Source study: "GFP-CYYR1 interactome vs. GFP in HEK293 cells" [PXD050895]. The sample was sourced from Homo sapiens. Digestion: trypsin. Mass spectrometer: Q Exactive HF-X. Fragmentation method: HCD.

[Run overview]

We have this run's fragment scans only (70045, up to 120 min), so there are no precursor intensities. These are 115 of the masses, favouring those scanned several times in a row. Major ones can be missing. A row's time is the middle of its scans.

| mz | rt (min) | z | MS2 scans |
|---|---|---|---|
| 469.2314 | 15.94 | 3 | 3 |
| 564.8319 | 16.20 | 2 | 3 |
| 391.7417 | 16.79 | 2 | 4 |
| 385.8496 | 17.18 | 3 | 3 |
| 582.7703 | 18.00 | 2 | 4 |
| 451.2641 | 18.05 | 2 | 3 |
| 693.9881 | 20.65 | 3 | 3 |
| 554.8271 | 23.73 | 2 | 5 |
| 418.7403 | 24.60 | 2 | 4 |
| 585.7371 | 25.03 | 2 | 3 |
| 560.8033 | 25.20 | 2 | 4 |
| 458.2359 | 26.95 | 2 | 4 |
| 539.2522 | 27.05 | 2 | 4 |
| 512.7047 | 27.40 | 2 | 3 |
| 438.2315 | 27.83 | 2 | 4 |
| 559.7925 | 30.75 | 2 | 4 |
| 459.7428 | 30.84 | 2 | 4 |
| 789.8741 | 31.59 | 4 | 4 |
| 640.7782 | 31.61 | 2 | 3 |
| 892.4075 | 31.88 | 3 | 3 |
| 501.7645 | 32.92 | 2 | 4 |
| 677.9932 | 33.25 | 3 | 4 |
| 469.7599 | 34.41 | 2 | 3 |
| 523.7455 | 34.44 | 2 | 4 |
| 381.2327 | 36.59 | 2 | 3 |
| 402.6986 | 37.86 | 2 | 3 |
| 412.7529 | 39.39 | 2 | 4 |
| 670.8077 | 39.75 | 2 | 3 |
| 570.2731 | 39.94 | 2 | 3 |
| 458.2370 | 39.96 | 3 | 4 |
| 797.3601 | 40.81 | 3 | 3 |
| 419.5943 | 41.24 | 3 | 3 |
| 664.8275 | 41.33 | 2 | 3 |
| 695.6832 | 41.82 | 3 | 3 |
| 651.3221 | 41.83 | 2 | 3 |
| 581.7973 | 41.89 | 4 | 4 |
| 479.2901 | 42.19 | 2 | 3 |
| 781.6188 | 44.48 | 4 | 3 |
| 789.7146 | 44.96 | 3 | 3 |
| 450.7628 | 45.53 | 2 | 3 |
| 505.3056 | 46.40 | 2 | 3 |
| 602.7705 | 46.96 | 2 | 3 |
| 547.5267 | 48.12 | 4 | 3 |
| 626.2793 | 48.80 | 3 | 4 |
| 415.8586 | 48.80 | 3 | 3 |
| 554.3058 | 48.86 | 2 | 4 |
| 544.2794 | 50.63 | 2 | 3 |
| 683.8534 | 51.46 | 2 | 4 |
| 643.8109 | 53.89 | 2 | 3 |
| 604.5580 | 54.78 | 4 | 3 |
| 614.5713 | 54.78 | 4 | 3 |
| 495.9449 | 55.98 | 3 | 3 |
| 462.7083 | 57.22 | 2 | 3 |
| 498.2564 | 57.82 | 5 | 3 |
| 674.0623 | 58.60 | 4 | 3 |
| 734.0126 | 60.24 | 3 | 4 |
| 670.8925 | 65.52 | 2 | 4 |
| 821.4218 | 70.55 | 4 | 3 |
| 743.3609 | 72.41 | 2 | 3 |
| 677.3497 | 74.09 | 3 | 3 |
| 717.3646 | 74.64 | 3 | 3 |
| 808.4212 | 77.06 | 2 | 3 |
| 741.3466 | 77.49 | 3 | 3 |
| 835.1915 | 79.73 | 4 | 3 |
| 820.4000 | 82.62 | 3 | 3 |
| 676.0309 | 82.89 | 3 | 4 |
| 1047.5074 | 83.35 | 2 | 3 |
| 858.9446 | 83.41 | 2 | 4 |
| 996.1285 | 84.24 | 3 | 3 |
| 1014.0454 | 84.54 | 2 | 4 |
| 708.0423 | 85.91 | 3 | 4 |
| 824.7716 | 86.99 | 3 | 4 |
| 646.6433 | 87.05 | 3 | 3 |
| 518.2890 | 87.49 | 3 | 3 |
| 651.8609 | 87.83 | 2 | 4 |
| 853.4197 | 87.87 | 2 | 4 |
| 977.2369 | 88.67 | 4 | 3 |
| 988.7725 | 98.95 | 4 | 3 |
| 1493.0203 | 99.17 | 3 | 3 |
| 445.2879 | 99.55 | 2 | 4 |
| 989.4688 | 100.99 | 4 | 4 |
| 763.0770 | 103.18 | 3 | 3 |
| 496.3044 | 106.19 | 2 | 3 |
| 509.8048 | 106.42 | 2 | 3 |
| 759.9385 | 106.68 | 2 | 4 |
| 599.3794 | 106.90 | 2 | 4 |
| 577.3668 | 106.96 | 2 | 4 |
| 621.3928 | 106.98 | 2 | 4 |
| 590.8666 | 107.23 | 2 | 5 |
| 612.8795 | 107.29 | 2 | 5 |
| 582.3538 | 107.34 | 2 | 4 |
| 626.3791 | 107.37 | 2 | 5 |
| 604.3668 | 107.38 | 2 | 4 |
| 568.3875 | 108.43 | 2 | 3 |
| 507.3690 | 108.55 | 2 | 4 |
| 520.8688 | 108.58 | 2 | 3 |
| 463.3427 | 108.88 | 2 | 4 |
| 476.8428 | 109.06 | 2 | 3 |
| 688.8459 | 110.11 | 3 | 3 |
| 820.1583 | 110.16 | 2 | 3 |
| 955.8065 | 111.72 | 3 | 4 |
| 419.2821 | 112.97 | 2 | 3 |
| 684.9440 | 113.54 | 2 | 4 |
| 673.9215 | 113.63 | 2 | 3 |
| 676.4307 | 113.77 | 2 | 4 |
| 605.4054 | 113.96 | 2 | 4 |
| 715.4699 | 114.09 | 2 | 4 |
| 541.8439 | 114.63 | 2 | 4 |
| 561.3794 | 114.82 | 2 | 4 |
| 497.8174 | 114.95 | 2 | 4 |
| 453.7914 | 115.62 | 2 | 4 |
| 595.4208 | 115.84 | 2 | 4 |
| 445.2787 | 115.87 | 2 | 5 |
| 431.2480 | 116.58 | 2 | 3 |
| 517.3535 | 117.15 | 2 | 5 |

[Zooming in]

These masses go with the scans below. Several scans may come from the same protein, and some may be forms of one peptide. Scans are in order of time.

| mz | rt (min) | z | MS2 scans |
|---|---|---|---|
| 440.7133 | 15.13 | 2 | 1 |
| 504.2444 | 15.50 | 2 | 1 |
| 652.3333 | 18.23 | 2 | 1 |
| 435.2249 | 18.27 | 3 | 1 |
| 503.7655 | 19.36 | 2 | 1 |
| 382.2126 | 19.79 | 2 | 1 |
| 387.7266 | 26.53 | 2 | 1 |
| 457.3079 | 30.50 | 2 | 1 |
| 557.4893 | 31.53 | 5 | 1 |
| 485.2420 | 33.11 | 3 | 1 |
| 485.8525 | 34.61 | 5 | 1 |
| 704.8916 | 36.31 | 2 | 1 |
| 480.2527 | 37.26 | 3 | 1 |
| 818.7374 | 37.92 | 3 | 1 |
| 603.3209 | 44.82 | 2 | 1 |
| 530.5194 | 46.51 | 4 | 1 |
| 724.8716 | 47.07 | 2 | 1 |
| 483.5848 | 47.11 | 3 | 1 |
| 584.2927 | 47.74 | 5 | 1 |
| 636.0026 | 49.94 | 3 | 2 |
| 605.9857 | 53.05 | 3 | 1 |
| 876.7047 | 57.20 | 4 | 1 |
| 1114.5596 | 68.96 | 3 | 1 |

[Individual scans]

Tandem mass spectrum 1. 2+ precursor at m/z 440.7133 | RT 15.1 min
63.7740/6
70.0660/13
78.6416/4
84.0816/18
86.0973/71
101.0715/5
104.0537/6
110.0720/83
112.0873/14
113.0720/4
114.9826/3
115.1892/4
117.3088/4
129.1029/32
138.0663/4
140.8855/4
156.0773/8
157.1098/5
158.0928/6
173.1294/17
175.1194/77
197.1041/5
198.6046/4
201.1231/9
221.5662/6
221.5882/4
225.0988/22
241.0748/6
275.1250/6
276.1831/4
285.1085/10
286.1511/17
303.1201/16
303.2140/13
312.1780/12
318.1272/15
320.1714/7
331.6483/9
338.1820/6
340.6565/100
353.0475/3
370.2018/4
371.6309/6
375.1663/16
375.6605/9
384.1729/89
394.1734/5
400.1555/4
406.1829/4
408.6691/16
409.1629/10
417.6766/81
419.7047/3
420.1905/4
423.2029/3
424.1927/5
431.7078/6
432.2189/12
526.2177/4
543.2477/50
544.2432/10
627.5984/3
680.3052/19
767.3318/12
Assignments: immonium L/I at 86.0973, immonium Q at 101.0715, immonium H at 110.0720, immonium R-NH3 at 112.0873, y1-H2O at 157.1098, y1-NH3 at 158.0928, a2 at 173.1294, y1 at 175.1194, int. SH-CO at 197.1041, b2 at 201.1231, int. SH at 225.0988, int. HC at 241.0748, y2 at 312.1780, b3-H2O at 320.1714, b3 at 338.1820, y5(2+) at 340.6565, y6-H2O(2+) at 375.1663, y6-NH3(2+) at 375.6605, y6(2+) at 384.1729, precursor-H2O(2+) at 431.7078, y4-NH3 at 526.2177, y4 at 543.2477, y5 at 680.3052, y6 at 767.3318
Candidate peptides:
1. ISHCQHR - 95%

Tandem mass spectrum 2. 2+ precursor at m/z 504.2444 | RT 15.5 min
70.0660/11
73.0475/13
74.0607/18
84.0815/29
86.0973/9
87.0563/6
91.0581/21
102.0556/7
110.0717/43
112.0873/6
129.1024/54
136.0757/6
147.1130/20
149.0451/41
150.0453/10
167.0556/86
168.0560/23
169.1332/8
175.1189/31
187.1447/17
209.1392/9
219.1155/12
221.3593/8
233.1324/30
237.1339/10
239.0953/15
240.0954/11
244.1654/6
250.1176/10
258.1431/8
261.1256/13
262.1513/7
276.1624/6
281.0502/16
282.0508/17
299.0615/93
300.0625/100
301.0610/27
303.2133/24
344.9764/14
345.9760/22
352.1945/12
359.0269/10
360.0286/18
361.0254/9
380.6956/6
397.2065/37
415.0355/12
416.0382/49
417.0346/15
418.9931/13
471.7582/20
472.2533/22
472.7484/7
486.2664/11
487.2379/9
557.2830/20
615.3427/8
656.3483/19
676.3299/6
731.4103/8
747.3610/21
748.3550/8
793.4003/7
Assignments: immonium K-NH3 at 84.0815, immonium L/I at 86.0973, immonium E at 102.0556, immonium R-NH3 at 112.0873, y1 at 175.1189, a2 at 233.1324, b2 at 261.1256, y2 at 303.2133, b4-CH4SO at 397.2065, y5 at 676.3299, y6 at 747.3610
Candidate peptides:
1. M[Oxidation]LAEEDKR - 90%

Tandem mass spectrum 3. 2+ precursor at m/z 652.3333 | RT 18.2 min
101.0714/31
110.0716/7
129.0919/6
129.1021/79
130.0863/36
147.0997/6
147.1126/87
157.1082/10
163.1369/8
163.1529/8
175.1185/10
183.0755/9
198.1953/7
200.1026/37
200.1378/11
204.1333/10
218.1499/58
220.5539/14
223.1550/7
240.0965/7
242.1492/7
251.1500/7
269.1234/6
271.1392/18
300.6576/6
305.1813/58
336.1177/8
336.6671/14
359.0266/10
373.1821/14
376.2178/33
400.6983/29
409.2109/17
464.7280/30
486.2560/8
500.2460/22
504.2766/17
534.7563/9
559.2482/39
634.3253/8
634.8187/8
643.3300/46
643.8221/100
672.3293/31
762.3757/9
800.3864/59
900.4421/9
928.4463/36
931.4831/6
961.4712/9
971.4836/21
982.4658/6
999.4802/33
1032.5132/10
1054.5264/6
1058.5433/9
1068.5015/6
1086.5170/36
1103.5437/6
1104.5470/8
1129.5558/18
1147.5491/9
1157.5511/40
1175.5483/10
Assignments: immonium Q at 101.0714, y1-H2O at 129.1021, y1-NH3 at 130.0863, y1 at 147.1126, int. QA at 200.1026, y2-H2O at 200.1378, y2 at 218.1499, int. LQ at 242.1492, y3 at 305.1813, b6(2+) at 336.6671, b3 at 373.1821, y4 at 376.2178, b7(2+) at 400.6983, b8(2+) at 464.7280, b9(2+) at 500.2460, y5 at 504.2766, b10-H2O(2+) at 534.7563, b5 at 559.2482, precursor-H2O(2+) at 643.3300, precursor-NH3(2+) at 643.8221, b6 at 672.3293, b7 at 800.3864, b8 at 928.4463, y9 at 931.4831, a9 at 971.4836, b9-NH3 at 982.4658, b9 at 999.4802, b10-H2O at 1068.5015, b10 at 1086.5170, y11-H2O at 1129.5558, y11 at 1147.5491, b11 at 1157.5511
Candidate peptides:
1. RSEGELQQASAK - 99%

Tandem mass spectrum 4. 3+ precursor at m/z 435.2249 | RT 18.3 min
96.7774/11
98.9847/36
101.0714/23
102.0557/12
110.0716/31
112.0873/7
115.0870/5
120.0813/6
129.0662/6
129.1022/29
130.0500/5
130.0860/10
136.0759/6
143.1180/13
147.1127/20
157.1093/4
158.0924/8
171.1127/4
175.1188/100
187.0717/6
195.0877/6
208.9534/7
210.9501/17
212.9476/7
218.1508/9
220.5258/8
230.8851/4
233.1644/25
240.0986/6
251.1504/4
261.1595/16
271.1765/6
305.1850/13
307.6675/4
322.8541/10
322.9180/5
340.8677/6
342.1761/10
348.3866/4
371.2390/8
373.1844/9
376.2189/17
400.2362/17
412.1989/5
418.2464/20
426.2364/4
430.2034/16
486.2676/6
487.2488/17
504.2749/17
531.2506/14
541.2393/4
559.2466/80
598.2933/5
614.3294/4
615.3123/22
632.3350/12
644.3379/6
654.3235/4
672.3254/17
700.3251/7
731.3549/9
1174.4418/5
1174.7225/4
Same neutral mass as scan 3, at another charge and at about the same time. The peaks in common include that scan's b3, b5, b6, y1, y2, y3, y4 and y5.
Assignments: immonium Q at 101.0714, immonium E at 102.0557, immonium R-NH3 at 112.0873, y1-H2O at 129.1022, y1-NH3 at 130.0860, y1 at 147.1127, y2 at 218.1508, y3 at 305.1850, y6-H2O(2+) at 307.6675, b3 at 373.1844, y4 at 376.2189, b4-H2O at 412.1989, b4 at 430.2034, y5-H2O at 486.2676, y5-NH3 at 487.2488, y5 at 504.2749, a5 at 531.2506, b5-H2O at 541.2393, b5 at 559.2466, y6-H2O at 614.3294, y6-NH3 at 615.3123, y6 at 632.3350, a6 at 644.3379, b6-H2O at 654.3235, b6 at 672.3254
Candidate peptides:
1. RSEGELQQASAK - 99%

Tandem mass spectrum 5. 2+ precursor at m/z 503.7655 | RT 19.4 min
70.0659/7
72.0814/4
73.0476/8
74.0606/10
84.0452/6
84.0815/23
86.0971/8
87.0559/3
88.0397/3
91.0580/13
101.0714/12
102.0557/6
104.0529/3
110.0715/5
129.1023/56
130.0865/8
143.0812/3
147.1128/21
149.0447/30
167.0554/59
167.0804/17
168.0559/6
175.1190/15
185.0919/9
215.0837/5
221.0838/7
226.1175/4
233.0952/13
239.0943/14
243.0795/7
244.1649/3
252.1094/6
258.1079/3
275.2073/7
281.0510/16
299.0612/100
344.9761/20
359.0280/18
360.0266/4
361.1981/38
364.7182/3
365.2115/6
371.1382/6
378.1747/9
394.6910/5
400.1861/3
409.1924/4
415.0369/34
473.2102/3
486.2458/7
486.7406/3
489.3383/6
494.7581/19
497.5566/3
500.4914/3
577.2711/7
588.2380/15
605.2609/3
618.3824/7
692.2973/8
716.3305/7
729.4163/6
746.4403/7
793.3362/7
Assignments: immonium T at 74.0606, immonium E-H2O at 84.0452, immonium K-NH3 at 84.0815, immonium L/I at 86.0971, immonium Q at 101.0714, a1 at 102.0557, immonium M at 104.0529, y1-H2O at 129.1023, y1-NH3 at 130.0865, y1 at 147.1128, a2 at 233.0952, b2-H2O at 243.0795, y2 at 275.2073, y6-H2O(2+) at 364.7182, y6-NH3(2+) at 365.2115, b3-H2O at 371.1382, y4 at 489.3383, precursor-H2O(2+) at 494.7581, y5 at 618.3824, y6-NH3 at 729.4163, y6 at 746.4403
Candidate peptides:
1. EMQETLKK - 99%
Likely interfering peptide: NRDSDKTDTDWR/3 at m/z 503.56, with y1 at 175.1190, y2 at 361.1981, b4 at 473.2102, y4 at 577.2711, b5 at 588.2380, y5 at 692.2973, b6 at 716.3305

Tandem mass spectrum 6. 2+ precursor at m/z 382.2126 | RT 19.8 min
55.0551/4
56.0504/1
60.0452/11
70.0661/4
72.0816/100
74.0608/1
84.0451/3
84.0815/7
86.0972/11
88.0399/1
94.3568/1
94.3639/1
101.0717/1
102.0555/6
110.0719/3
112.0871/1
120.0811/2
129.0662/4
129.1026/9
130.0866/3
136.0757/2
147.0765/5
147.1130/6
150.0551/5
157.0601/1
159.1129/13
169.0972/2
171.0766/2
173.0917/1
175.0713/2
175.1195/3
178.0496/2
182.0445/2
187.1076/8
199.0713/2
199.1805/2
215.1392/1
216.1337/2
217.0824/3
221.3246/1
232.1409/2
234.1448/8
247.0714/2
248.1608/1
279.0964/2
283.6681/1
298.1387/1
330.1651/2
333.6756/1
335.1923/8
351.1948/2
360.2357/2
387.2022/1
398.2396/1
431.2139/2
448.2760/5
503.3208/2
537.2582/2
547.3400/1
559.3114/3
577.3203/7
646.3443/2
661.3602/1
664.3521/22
Assignments: immonium S at 60.0452, immonium V at 72.0816, immonium T at 74.0608, immonium E-H2O at 84.0451, immonium K-NH3 at 84.0815, immonium L/I at 86.0972, immonium E at 102.0555, y1-H2O at 129.1026, y1-NH3 at 130.0866, y1 at 147.1130, a2 at 159.1129, b2-H2O at 169.0972, b2 at 187.1076, int. SE-H2O at 199.0713, int. LT at 215.1392, y2-H2O at 216.1337, int. SE at 217.0824, y2 at 234.1448, b3-H2O at 298.1387, int. SEL at 330.1651, y3 at 335.1923, int. SELT at 431.2139, y4 at 448.2760, y5-H2O at 559.3114, y5 at 577.3203, y6-H2O at 646.3443, y6 at 664.3521
Candidate peptides:
1. VSELTSK - 99%

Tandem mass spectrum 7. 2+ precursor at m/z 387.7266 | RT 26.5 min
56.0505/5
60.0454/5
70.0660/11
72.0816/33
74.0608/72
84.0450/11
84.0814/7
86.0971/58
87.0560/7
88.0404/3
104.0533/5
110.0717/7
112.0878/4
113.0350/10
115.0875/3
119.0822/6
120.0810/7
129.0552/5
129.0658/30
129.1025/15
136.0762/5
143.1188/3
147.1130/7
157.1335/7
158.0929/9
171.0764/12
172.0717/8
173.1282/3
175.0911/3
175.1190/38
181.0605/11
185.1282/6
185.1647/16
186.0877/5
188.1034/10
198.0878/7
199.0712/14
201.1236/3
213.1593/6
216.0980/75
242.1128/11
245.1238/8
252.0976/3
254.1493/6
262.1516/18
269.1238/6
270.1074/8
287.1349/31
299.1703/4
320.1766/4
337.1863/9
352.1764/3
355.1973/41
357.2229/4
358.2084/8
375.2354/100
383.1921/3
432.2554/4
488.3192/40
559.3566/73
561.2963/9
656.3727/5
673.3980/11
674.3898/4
Assignments: immonium S at 60.0454, a1 at 74.0608, immonium L/I at 86.0971, immonium N at 87.0560, immonium R-NH3 at 112.0878, int. AI-CO at 157.1335, y1-NH3 at 158.0929, int. LS-CO at 173.1282, y1 at 175.1190, int. AI at 185.1282, int. NA at 186.0877, a2 at 188.1034, b2-H2O at 198.0878, b2-NH3 at 199.0712, int. LS at 201.1236, b2 at 216.0980, y2-NH3 at 245.1238, y2 at 262.1516, b3-H2O at 269.1238, b3-NH3 at 270.1074, b3 at 287.1349, int. NAI at 299.1703, y3-H2O at 357.2229, y3-NH3 at 358.2084, y3 at 375.2354, b4-NH3 at 383.1921, y4 at 488.3192, y5 at 559.3566, y6-NH3 at 656.3727, y6 at 673.3980
Candidate peptides:
1. TNAILSR - 99%

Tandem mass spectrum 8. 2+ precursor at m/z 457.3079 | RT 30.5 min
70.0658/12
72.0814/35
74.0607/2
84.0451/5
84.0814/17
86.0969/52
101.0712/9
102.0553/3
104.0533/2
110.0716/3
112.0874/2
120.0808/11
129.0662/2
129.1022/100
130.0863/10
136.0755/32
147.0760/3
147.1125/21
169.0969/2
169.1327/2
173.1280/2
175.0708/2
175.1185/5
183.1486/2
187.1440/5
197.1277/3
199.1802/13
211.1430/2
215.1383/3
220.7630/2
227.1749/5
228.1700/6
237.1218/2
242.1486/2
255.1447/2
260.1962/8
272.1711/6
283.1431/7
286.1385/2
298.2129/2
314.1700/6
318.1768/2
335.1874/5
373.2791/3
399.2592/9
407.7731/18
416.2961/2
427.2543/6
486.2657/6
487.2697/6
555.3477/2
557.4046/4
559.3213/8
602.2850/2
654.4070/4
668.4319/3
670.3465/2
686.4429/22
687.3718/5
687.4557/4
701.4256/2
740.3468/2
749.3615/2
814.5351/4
Assignments: immonium V at 72.0814, immonium E-H2O at 84.0451, immonium K-NH3 at 84.0814, immonium L/I at 86.0969, immonium E at 102.0553, y1-H2O at 129.1022, y1-NH3 at 130.0863, y1 at 147.1125, b2-NH3 at 211.1430, b2 at 228.1700, y2 at 260.1962, int. ALL at 298.2129, int. EAL at 314.1700, y3 at 373.2791, y7-NH3(2+) at 399.2592, y7(2+) at 407.7731, int. EALL at 427.2543, y5 at 557.4046, y6-H2O at 668.4319, y6 at 686.4429, y7 at 814.5351
Candidate peptides:
1. VKEALLIK - 99%

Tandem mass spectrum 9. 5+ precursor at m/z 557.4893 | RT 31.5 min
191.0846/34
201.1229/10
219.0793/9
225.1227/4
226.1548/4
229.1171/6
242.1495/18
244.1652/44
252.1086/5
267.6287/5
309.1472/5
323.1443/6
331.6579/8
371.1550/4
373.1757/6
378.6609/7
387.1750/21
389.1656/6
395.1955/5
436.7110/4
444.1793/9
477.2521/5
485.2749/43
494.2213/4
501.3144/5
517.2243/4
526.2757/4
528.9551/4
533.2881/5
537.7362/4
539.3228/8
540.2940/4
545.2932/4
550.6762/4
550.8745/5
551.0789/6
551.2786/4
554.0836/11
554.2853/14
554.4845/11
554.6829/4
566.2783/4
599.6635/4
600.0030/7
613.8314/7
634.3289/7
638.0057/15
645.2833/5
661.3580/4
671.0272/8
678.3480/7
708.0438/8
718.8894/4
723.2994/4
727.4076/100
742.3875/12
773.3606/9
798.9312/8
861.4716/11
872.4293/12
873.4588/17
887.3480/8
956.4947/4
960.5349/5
Assignments: b2 at 252.1086, b5(2+) at 323.1443, b3-H2O at 371.1550, b6-NH3(2+) at 378.6609, b6(2+) at 387.1750, b3 at 389.1656, b7(2+) at 436.7110, b8(2+) at 494.2213, b4 at 517.2243, b9(2+) at 537.7362, y9(2+) at 545.2932, precursor-NH3(5+) at 554.0836, precursor-NH3(5+) M+1 at 554.2853, precursor-NH3(5+) M+2 at 554.4845, precursor-NH3(5+) M+3 at 554.6829, y15(3+) at 599.6635, y15(3+) M+1 at 600.0030, y10(2+) at 613.8314, y16(3+) at 638.0057, b5 at 645.2833, y5 at 661.3580, y17(3+) at 671.0272, y11(2+) at 678.3480, y12(2+) at 742.3875, y13(2+) at 798.9312, y7 at 861.4716, y16(2+) at 956.4947, y8 at 960.5349
Candidate peptides:
1. NHHQQQVDSIIKEHEVSIQRTEK - 99%

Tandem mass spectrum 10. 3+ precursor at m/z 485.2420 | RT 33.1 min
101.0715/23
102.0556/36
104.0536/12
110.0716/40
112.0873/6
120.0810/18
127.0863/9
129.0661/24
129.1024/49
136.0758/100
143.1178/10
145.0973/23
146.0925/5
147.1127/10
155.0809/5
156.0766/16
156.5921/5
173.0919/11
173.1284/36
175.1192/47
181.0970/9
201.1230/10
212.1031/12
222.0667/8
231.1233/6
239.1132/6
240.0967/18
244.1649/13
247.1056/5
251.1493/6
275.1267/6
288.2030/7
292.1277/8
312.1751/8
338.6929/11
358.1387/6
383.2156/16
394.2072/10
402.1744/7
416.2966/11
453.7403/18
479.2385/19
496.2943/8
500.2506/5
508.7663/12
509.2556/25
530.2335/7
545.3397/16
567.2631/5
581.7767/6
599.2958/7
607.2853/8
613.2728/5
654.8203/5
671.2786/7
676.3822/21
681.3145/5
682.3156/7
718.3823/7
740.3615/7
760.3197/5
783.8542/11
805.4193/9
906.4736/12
Assignments: a1 at 101.0715, immonium E at 102.0556, immonium M at 104.0536, immonium R-NH3 at 112.0873, immonium Y at 136.0758, y1 at 175.1192, b2-H2O at 239.1132, b2-NH3 at 240.0967, y2 at 288.2030, int. QY at 292.1277, y5(2+) at 338.6929, y6-H2O(2+) at 394.2072, b3-H2O at 402.1744, y3 at 416.2966, y7(2+) at 453.7403, precursor-H2O(3+) at 479.2385, y8-H2O(2+) at 508.7663, y8-NH3(2+) at 509.2556, b4-H2O at 530.2335, y4 at 545.3397, y9(2+) at 599.2958, y10-NH3(2+) at 654.8203, y5 at 676.3822, b6-H2O at 760.3197, y6 at 805.4193, y7 at 906.4736
Candidate peptides:
1. QQYQTEMEKLR - 99%

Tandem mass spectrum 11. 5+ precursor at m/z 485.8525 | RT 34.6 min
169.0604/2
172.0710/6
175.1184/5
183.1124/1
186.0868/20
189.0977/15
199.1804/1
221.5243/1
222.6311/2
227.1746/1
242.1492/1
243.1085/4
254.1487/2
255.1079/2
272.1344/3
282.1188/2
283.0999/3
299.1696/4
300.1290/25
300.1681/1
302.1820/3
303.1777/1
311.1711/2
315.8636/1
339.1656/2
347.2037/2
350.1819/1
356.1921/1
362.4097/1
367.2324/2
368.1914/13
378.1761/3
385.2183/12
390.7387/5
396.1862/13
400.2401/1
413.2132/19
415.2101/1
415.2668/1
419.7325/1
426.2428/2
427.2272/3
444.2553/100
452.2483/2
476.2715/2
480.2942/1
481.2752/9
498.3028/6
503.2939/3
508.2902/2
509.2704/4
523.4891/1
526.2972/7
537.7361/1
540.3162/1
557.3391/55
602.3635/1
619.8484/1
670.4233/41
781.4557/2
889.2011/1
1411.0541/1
Against scan 9, the neutral mass is about 358.18 Da lighter. Shared peaks include scan 9's b9(2+). Shifted by that mass, divided by the ion's charge: scan 9's y5 to 303.1777 (y2 here), y7 to 503.2939 (y4 here), y8 to 602.3635 (y5 here), y13(2+) to 619.8484 (y10(2+) here).
Assignments: y1 at 175.1184, y2 at 303.1777, b6-H2O(2+) at 378.1761, y4 at 503.2939, b9(2+) at 537.7361, y5 at 602.3635, y10(2+) at 619.8484
Candidate peptides:
1. NHHQQQVDSIIKEHEVSIQR - 90%
Likely interfering peptide: GGGQIIPTAR/2 at m/z 485.28, with b3 at 172.0710, b4 at 300.1290, y3 at 347.2037, b5 at 413.2132, y4 at 444.2553, b6 at 526.2972, y5 at 557.3391, y6 at 670.4233

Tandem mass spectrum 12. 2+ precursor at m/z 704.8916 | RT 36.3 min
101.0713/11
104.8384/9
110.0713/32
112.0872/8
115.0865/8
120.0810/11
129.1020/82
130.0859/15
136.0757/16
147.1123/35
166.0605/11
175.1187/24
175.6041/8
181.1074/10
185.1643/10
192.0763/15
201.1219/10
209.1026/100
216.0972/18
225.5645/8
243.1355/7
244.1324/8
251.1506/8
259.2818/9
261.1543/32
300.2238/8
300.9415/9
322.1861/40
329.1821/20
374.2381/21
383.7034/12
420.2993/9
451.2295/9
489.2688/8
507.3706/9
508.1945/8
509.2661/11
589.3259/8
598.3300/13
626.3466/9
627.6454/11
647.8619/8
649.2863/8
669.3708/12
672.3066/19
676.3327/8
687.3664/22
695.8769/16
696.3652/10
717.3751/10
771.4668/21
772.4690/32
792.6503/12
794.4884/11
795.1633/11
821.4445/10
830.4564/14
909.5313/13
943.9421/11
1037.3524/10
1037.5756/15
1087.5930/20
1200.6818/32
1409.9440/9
Assignments: immonium H at 110.0713, y1-H2O at 129.1020, y1-NH3 at 130.0859, y1 at 147.1123, a2 at 181.1074, b2 at 209.1026, y2-NH3 at 244.1324, int. HL at 251.1506, y2 at 261.1543, b3 at 322.1861, y3 at 374.2381, b4 at 451.2295, y4 at 489.2688, b9-H2O(2+) at 509.2661, y11(2+) at 669.3708, precursor-H2O(2+) at 695.8769, y6 at 717.3751, b7 at 821.4445, y7 at 830.4564, y9 at 1087.5930, y10 at 1200.6818
Candidate peptides:
1. AHLEKLEVDLNK - 99%

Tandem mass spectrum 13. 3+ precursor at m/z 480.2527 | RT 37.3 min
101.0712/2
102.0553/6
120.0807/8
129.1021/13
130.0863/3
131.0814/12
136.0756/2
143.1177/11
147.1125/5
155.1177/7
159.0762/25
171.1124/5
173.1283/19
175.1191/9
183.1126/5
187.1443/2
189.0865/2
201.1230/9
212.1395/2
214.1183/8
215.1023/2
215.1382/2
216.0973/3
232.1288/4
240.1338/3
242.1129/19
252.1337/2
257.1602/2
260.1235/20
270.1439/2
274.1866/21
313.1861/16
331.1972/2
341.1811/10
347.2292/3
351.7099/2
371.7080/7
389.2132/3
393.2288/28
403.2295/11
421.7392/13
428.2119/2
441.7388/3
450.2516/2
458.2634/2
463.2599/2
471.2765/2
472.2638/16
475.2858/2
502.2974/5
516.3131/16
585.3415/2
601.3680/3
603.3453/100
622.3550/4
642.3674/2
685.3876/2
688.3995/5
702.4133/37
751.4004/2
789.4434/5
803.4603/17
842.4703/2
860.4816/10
Assignments: immonium Q at 101.0712, immonium E at 102.0553, immonium F at 120.0807, y1-H2O at 129.1021, y1-NH3 at 130.0863, y1 at 147.1125, y3 at 347.2292, y4-NH3 at 458.2634, y4 at 475.2858, y5 at 622.3550, y6 at 751.4004
Candidate peptides:
1. LKTTDEEFQSLK - 90%
Likely interfering peptide: GLTSVINQK/2 at m/z 480.28, with b2 at 171.1124, y3 at 389.2132, y4 at 502.2974, y5 at 601.3680, b7 at 685.3876, y6 at 688.3995, y7 at 789.4434

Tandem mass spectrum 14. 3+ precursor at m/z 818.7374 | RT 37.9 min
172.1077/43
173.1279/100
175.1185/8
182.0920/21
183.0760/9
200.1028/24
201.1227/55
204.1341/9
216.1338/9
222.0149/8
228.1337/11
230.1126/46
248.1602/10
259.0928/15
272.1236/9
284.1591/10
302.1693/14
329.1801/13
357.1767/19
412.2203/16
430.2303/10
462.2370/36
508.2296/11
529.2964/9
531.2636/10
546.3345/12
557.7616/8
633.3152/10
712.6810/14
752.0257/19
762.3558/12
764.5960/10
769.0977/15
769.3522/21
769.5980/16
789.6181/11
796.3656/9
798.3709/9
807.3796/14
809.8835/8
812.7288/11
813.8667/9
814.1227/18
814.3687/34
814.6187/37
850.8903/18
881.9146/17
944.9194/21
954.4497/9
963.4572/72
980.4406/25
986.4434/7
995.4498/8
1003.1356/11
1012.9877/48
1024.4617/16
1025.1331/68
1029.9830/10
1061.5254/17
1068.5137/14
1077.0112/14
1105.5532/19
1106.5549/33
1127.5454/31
Assignments: a2 at 173.1279, b2 at 201.1227, y2 at 248.1602, b3-H2O at 284.1591, b3 at 302.1693, int. TQV at 329.1801, b4-H2O at 412.2203, b4 at 430.2303, b5 at 529.2964, y9(2+) at 531.2636, y5 at 633.3152, y19(3+) at 752.0257, y6 at 762.3558, precursor-H2O(3+) at 812.7288, y15(2+) at 881.9146, y16-H2O(2+) at 954.4497, y16(2+) at 963.4572, y17(2+) at 1012.9877, y9 at 1061.5254, y18-NH3(2+) at 1068.5137, y18(2+) at 1077.0112, y19(2+) at 1127.5454
Candidate peptides:
1. SLTQVYESKLEDGNKEQEQTK - 90%

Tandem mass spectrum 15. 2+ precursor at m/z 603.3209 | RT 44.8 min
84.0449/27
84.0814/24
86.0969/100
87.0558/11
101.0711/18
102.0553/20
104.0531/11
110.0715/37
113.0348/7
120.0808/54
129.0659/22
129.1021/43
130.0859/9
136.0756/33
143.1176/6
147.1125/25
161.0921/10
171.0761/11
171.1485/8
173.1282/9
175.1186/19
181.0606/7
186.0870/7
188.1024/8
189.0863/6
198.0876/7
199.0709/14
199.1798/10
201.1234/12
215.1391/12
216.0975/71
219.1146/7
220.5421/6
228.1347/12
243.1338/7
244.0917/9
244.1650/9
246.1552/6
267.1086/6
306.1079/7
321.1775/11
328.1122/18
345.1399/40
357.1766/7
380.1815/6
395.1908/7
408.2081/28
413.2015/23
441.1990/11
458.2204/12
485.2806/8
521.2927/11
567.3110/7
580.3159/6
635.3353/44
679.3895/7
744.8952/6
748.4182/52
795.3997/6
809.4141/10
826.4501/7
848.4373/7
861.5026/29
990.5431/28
Assignments: immonium E-H2O at 84.0449, immonium K-NH3 at 84.0814, immonium L/I at 86.0969, immonium N at 87.0558, immonium E at 102.0553, y1-H2O at 129.1021, y1-NH3 at 130.0859, y1 at 147.1125, int. IS-CO at 173.1282, a2 at 188.1024, b2-H2O at 198.0876, b2-NH3 at 199.0709, int. IS at 201.1234, int. EL-CO at 215.1391, b2 at 216.0975, int. IN at 228.1347, int. EL at 243.1338, int. NE at 244.0917, y3 at 321.1775, b3-NH3 at 328.1122, b3 at 345.1399, int. NEL at 357.1766, y4 at 408.2081, b4-NH3 at 441.1990, b4 at 458.2204, y5 at 521.2927, y6 at 635.3353, y7 at 748.4182, y8 at 861.5026, y9 at 990.5431
Candidate peptides:
1. TNELINISSSK - 99%

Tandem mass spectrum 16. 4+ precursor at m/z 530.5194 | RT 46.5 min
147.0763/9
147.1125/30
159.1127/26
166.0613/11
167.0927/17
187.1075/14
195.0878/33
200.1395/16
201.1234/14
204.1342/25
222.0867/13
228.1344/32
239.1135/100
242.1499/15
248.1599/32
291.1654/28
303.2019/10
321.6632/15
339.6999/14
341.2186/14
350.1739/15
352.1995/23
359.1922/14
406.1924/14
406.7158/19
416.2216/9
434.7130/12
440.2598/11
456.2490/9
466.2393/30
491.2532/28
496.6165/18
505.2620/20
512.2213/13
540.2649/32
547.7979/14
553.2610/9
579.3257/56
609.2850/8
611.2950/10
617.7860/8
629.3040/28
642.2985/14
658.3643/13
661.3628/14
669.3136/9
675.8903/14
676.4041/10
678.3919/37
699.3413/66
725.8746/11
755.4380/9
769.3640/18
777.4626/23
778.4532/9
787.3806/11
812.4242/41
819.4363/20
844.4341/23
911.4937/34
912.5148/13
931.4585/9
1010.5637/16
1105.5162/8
Assignments: y1 at 147.1125, b2 at 201.1234, y2 at 248.1599, int. ILN at 341.2186, y3-H2O at 359.1922, b9(2+) at 491.2532, y4 at 540.2649, b10(2+) at 547.7979, y10-H2O(2+) at 629.3040, b12(2+) at 661.3628, y5 at 669.3136, b13(2+) at 725.8746, y13-NH3(2+) at 787.3806, b8 at 844.4341
Candidate peptides:
1. LSAKEDSIHILNEEYETK - 99%
Likely interfering peptide: HTFSGVASVESSSGEAFHVGK/4 at m/z 530.76, with y2 at 204.1342, b2 at 239.1135, y3 at 303.2019, y4 at 440.2598, y6 at 658.3643, y9 at 931.4585

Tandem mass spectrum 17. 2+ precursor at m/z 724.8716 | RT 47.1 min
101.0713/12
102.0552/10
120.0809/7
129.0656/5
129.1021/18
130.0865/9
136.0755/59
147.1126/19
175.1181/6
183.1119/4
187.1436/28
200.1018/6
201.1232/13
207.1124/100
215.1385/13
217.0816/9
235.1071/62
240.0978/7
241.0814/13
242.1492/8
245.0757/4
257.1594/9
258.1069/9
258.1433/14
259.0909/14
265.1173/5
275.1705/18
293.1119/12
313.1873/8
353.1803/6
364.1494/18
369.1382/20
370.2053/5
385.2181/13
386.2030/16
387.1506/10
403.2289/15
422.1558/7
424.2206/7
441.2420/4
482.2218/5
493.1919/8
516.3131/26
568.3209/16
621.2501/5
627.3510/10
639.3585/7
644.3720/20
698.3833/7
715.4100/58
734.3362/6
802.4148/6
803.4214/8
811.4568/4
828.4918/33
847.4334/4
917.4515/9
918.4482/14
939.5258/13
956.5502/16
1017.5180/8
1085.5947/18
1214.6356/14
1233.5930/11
Assignments: immonium Q at 101.0713, immonium E at 102.0552, y1-H2O at 129.1021, y1-NH3 at 130.0865, immonium Y at 136.0755, y1 at 147.1126, int. AQ at 200.1018, a2 at 207.1124, b2 at 235.1071, int. EQ-H2O at 240.0978, int. EE-H2O at 241.0814, int. QL at 242.1492, y2-H2O at 257.1594, int. EQ at 258.1069, y2-NH3 at 258.1433, int. EE at 259.0909, int. YE-CO at 265.1173, y2 at 275.1705, int. YE at 293.1119, int. QLA at 313.1873, b3 at 364.1494, int. EEQ-H2O at 369.1382, int. QLQ at 370.2053, y3-H2O at 385.2181, y3-NH3 at 386.2030, int. EEQ at 387.1506, y3 at 403.2289, int. YEE at 422.1558, int. QLAQ at 441.2420, b4 at 493.1919, y4 at 516.3131, b5 at 621.2501, y5-NH3 at 627.3510, y5 at 644.3720, y6-NH3 at 698.3833, y6 at 715.4100, b6 at 734.3362, y7 at 828.4918, y8-NH3 at 939.5258, y8 at 956.5502, y9 at 1085.5947, y10 at 1214.6356
Candidate peptides:
1. AYEEQLAQLQQK - 99%

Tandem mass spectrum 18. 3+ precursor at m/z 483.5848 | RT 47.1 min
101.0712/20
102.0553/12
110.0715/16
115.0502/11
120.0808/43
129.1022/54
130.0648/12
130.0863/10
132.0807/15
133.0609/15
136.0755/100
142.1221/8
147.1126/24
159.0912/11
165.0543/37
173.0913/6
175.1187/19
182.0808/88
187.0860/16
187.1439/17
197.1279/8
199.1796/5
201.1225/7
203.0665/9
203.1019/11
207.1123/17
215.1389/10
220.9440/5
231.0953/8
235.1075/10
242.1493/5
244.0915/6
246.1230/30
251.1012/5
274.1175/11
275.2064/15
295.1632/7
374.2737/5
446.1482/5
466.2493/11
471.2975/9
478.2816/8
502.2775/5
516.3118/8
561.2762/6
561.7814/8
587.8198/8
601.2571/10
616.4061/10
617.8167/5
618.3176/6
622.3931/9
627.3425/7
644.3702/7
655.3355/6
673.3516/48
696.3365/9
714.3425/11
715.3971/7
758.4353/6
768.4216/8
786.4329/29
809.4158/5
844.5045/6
The same neutral mass as scan 17, in a different charge state and at about the same time. Shared peaks include scan 17's b2, y1, y4, y5 and y6.
Assignments: immonium Q at 101.0712, immonium E at 102.0553, y1-H2O at 129.1022, y1-NH3 at 130.0863, immonium Y at 136.0755, y1 at 147.1126, a2 at 207.1123, b2 at 235.1075, y4 at 516.3118, y5-NH3 at 627.3425, y5 at 644.3702, y6 at 715.3971
Candidate peptides:
1. AYEEQLAQLQQK - 90%

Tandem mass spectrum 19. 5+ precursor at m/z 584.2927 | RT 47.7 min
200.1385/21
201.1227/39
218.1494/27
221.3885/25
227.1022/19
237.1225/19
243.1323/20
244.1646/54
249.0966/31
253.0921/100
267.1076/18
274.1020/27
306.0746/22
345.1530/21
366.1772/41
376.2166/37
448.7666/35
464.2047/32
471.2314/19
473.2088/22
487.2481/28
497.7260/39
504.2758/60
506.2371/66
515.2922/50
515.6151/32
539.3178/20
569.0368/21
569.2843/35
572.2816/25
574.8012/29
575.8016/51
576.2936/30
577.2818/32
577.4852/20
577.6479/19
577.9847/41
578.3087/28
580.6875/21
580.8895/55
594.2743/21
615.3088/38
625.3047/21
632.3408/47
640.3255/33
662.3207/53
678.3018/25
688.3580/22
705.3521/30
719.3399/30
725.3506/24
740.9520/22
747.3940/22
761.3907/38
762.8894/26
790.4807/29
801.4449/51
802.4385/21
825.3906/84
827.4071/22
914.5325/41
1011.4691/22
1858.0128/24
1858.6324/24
Relative to scan 4, the neutral mass is about 1613.77 Da heavier. Recurring here: scan 4's y2, y4, y5 and y6.
Assignments: y2-H2O at 200.1385, y2-NH3 at 201.1227, y2 at 218.1494, b2-H2O at 249.0966, b2 at 267.1076, int. SEG at 274.1020, int. HVE at 366.1772, y4 at 376.2166, b8-H2O(2+) at 464.2047, b8(2+) at 473.2088, y5-NH3 at 487.2481, y5 at 504.2758, y14(3+) at 515.6151, precursor-H2O(5+) at 580.6875, precursor-NH3(5+) at 580.8895, b10(2+) at 594.2743, y6-NH3 at 615.3088, y6 at 632.3408, b12-H2O(2+) at 678.3018
Candidate peptides:
1. EHQAHVENLEADIKRSEGELQQASAK - 90%
Likely interfering peptide: SAWYM[Oxidation]GPVSR/2 at m/z 585.27, with b3 at 345.1530, y5 at 515.2922, y7 at 825.3906, y8 at 1011.4691

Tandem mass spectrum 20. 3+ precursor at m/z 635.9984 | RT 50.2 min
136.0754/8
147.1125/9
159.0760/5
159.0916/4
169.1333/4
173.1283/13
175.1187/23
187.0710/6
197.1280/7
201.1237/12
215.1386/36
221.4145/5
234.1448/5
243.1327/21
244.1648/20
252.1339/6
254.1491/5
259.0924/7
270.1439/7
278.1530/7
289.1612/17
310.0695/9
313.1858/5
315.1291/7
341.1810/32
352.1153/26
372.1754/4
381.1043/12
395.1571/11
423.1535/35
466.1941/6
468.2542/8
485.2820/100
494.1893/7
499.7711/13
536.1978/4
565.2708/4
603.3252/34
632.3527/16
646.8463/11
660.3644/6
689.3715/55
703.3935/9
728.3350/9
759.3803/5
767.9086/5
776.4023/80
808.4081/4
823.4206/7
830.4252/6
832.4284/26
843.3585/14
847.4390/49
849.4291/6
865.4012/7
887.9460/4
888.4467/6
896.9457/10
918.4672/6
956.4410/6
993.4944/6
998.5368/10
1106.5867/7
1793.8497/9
Assignments: y1 at 147.1125, a2 at 215.1386, b2 at 243.1327, y4-H2O(2+) at 252.1339, y2 at 278.1530, b3 at 372.1754, y10(2+) at 603.3252, y11(2+) at 646.8463, y12(2+) at 703.3935, y13(2+) at 767.9086, y14-H2O(2+) at 823.4206, y14(2+) at 832.4284, y7 at 865.4012, y15-H2O(2+) at 887.9460, y15-NH3(2+) at 888.4467, y15(2+) at 896.9457, y8 at 993.4944, y9 at 1106.5867
Candidate peptides:
1. LEEELSVLKDQTDKMK - 99%

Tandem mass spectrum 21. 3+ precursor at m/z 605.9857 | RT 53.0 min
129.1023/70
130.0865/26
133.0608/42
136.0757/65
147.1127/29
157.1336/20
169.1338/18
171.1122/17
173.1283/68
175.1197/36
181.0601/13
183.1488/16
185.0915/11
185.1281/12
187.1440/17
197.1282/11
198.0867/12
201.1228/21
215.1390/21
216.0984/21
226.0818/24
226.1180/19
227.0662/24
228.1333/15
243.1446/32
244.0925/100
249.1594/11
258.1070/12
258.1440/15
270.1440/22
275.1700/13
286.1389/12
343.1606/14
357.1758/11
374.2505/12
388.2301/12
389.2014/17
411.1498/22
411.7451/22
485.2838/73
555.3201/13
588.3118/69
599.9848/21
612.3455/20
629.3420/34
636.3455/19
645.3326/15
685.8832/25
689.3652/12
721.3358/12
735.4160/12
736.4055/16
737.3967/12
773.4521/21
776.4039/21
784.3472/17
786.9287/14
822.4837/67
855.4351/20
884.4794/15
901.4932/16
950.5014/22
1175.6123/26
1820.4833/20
Assignments: y1-H2O at 129.1023, y1-NH3 at 130.0865, y1 at 147.1127, a2 at 216.0984, b2-H2O at 226.0818, b2-NH3 at 227.0662, b2 at 244.0925, y2-NH3 at 258.1440, y2 at 275.1700, int. LNE at 357.1758, precursor-H2O(3+) at 599.9848, y10(2+) at 629.3420, y11(2+) at 685.8832, y12(2+) at 736.4055, y6 at 773.4521, b7-H2O at 784.3472, y13(2+) at 786.9287, y7-NH3 at 884.4794
Candidate peptides:
1. QDTTLNELQEQLKQK - 99%

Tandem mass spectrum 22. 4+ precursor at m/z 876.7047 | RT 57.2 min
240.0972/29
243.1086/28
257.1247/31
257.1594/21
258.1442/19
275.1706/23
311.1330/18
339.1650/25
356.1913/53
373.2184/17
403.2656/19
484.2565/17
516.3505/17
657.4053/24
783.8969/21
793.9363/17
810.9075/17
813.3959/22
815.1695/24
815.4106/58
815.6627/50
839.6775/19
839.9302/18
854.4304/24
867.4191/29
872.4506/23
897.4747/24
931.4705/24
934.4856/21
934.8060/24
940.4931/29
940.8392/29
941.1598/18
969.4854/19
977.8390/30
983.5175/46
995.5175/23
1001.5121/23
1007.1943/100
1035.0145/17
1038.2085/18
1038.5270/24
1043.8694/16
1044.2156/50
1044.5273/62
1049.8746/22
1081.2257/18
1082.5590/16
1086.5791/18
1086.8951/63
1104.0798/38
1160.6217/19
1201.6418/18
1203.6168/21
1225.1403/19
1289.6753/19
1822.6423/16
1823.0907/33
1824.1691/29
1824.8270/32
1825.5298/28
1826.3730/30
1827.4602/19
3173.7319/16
Assignments: y2-H2O at 257.1594, y2-NH3 at 258.1442, y2 at 275.1706, b3-NH3 at 339.1650, b3 at 356.1913, y3 at 403.2656, b4 at 484.2565, y4 at 516.3505, y13(2+) at 793.9363, y22(3+) at 897.4747, y23(3+) at 940.4931, y24(3+) at 983.5175, y25(3+) at 1007.1943, y26(3+) at 1049.8746, y18(2+) at 1104.0798, y19(2+) at 1160.6217, y10 at 1201.6418, y20(2+) at 1225.1403
Candidate peptides:
1. LNQQAEELQEIHEIQLQEKEQEVAELKQK with an M+1 precursor - 80%
2. LNQQAEELQ[Deamidated]EIHEIQLQEKEQEVAELKQK - 10%

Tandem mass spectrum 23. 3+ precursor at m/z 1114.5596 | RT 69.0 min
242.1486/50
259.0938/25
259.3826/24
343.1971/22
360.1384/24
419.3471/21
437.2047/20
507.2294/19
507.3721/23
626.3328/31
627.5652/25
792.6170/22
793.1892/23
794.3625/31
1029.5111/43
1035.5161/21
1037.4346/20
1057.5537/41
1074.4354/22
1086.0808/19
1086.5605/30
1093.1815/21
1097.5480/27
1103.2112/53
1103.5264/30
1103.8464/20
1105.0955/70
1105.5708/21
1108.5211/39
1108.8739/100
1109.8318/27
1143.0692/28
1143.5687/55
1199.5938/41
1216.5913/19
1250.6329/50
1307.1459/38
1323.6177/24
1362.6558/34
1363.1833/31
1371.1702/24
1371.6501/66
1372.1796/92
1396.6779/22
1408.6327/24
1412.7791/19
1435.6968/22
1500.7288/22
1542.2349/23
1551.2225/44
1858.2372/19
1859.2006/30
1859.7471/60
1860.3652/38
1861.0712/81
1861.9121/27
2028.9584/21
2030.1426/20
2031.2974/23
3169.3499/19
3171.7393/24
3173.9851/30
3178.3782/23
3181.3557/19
Assignments: b2 at 242.1486, b3 at 343.1971, int. TEE at 360.1384, y17(2+) at 1029.5111, b19-H2O(2+) at 1097.5480, precursor-H2O(3+) at 1108.5211, precursor-NH3(3+) at 1108.8739, y19(2+) at 1143.0692, y19(2+) M+1 at 1143.5687, y20(2+) at 1199.5938, y22(2+) at 1307.1459, y23-NH3(2+) at 1362.6558, y23(2+) at 1371.1702, b12 at 1371.6501, y24(2+) at 1435.6968, b13-H2O at 1500.7288, y26-NH3(2+) at 1542.2349
Candidate peptides:
1. QLTEEQNTLNISFQQATHQLEEKENQIK - 90%

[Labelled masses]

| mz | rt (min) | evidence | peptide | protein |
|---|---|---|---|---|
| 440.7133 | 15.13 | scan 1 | ISHCQHR | GOLGA4 |
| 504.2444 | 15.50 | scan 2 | M[Oxidation]LAEEDKR | GOLGA4 |
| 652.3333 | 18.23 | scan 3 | RSEGELQQASAK | GOLGA4 |
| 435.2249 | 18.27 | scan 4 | RSEGELQQASAK | GOLGA4 |
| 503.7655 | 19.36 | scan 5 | EMQETLKK | GOLGA4 |
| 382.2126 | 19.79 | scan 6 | VSELTSK | GOLGA4 |
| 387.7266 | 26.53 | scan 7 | TNAILSR | GOLGA4 |
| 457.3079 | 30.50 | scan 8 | VKEALLIK | GOLGA4 |
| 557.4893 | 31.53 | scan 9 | NHHQQQVDSIIKEHEVSIQRTEK | GOLGA4 |
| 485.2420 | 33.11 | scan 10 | QQYQTEMEKLR | GOLGA4 |
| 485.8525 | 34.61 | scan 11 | NHHQQQVDSIIKEHEVSIQR | GOLGA4 |
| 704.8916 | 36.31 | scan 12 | AHLEKLEVDLNK | GOLGA4 |
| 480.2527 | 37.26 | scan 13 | LKTTDEEFQSLK | GOLGA4 |
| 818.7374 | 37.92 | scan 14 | SLTQVYESKLEDGNKEQEQTK | GOLGA4 |
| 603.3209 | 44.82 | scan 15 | TNELINISSSK | GOLGA4 |
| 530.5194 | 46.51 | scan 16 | LSAKEDSIHILNEEYETK | GOLGA4 |
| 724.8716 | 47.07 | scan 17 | AYEEQLAQLQQK | GOLGA4 |
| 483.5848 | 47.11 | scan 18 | AYEEQLAQLQQK | GOLGA4 |
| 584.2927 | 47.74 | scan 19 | EHQAHVENLEADIKRSEGELQQASAK | GOLGA4 |
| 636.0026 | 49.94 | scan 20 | LEEELSVLKDQTDKMK | GOLGA4 |
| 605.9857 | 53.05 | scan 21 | QDTTLNELQEQLKQK | GOLGA4 |
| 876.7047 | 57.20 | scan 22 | LNQQAEELQEIHEIQLQEKEQEVAELKQK with an M+1 precursor (uncertain) | GOLGA4 |
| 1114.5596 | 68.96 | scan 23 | QLTEEQNTLNISFQQATHQLEEKENQIK | GOLGA4 |

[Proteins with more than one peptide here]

- Scans 1, 2, 3, 4, 5, 6, 7, 8, 9, 10, 11, 12, 13, 14, 15, 16, 17, 18, 19, 20, 21, 22 and 23: 21 peptides of Golgin subfamily A member 4 (GOLGA4, Q13439). These scans cover residues 636-646, 703-718, 730-752, 774-799, 816-827, 883-903, 931-948, 965-972, 1051-1079, 1104-1118, 1134-1145, 1162-1169, 1171-1189, 1232-1256, 1260-1267 and 1280-1307 of its 2230 residues.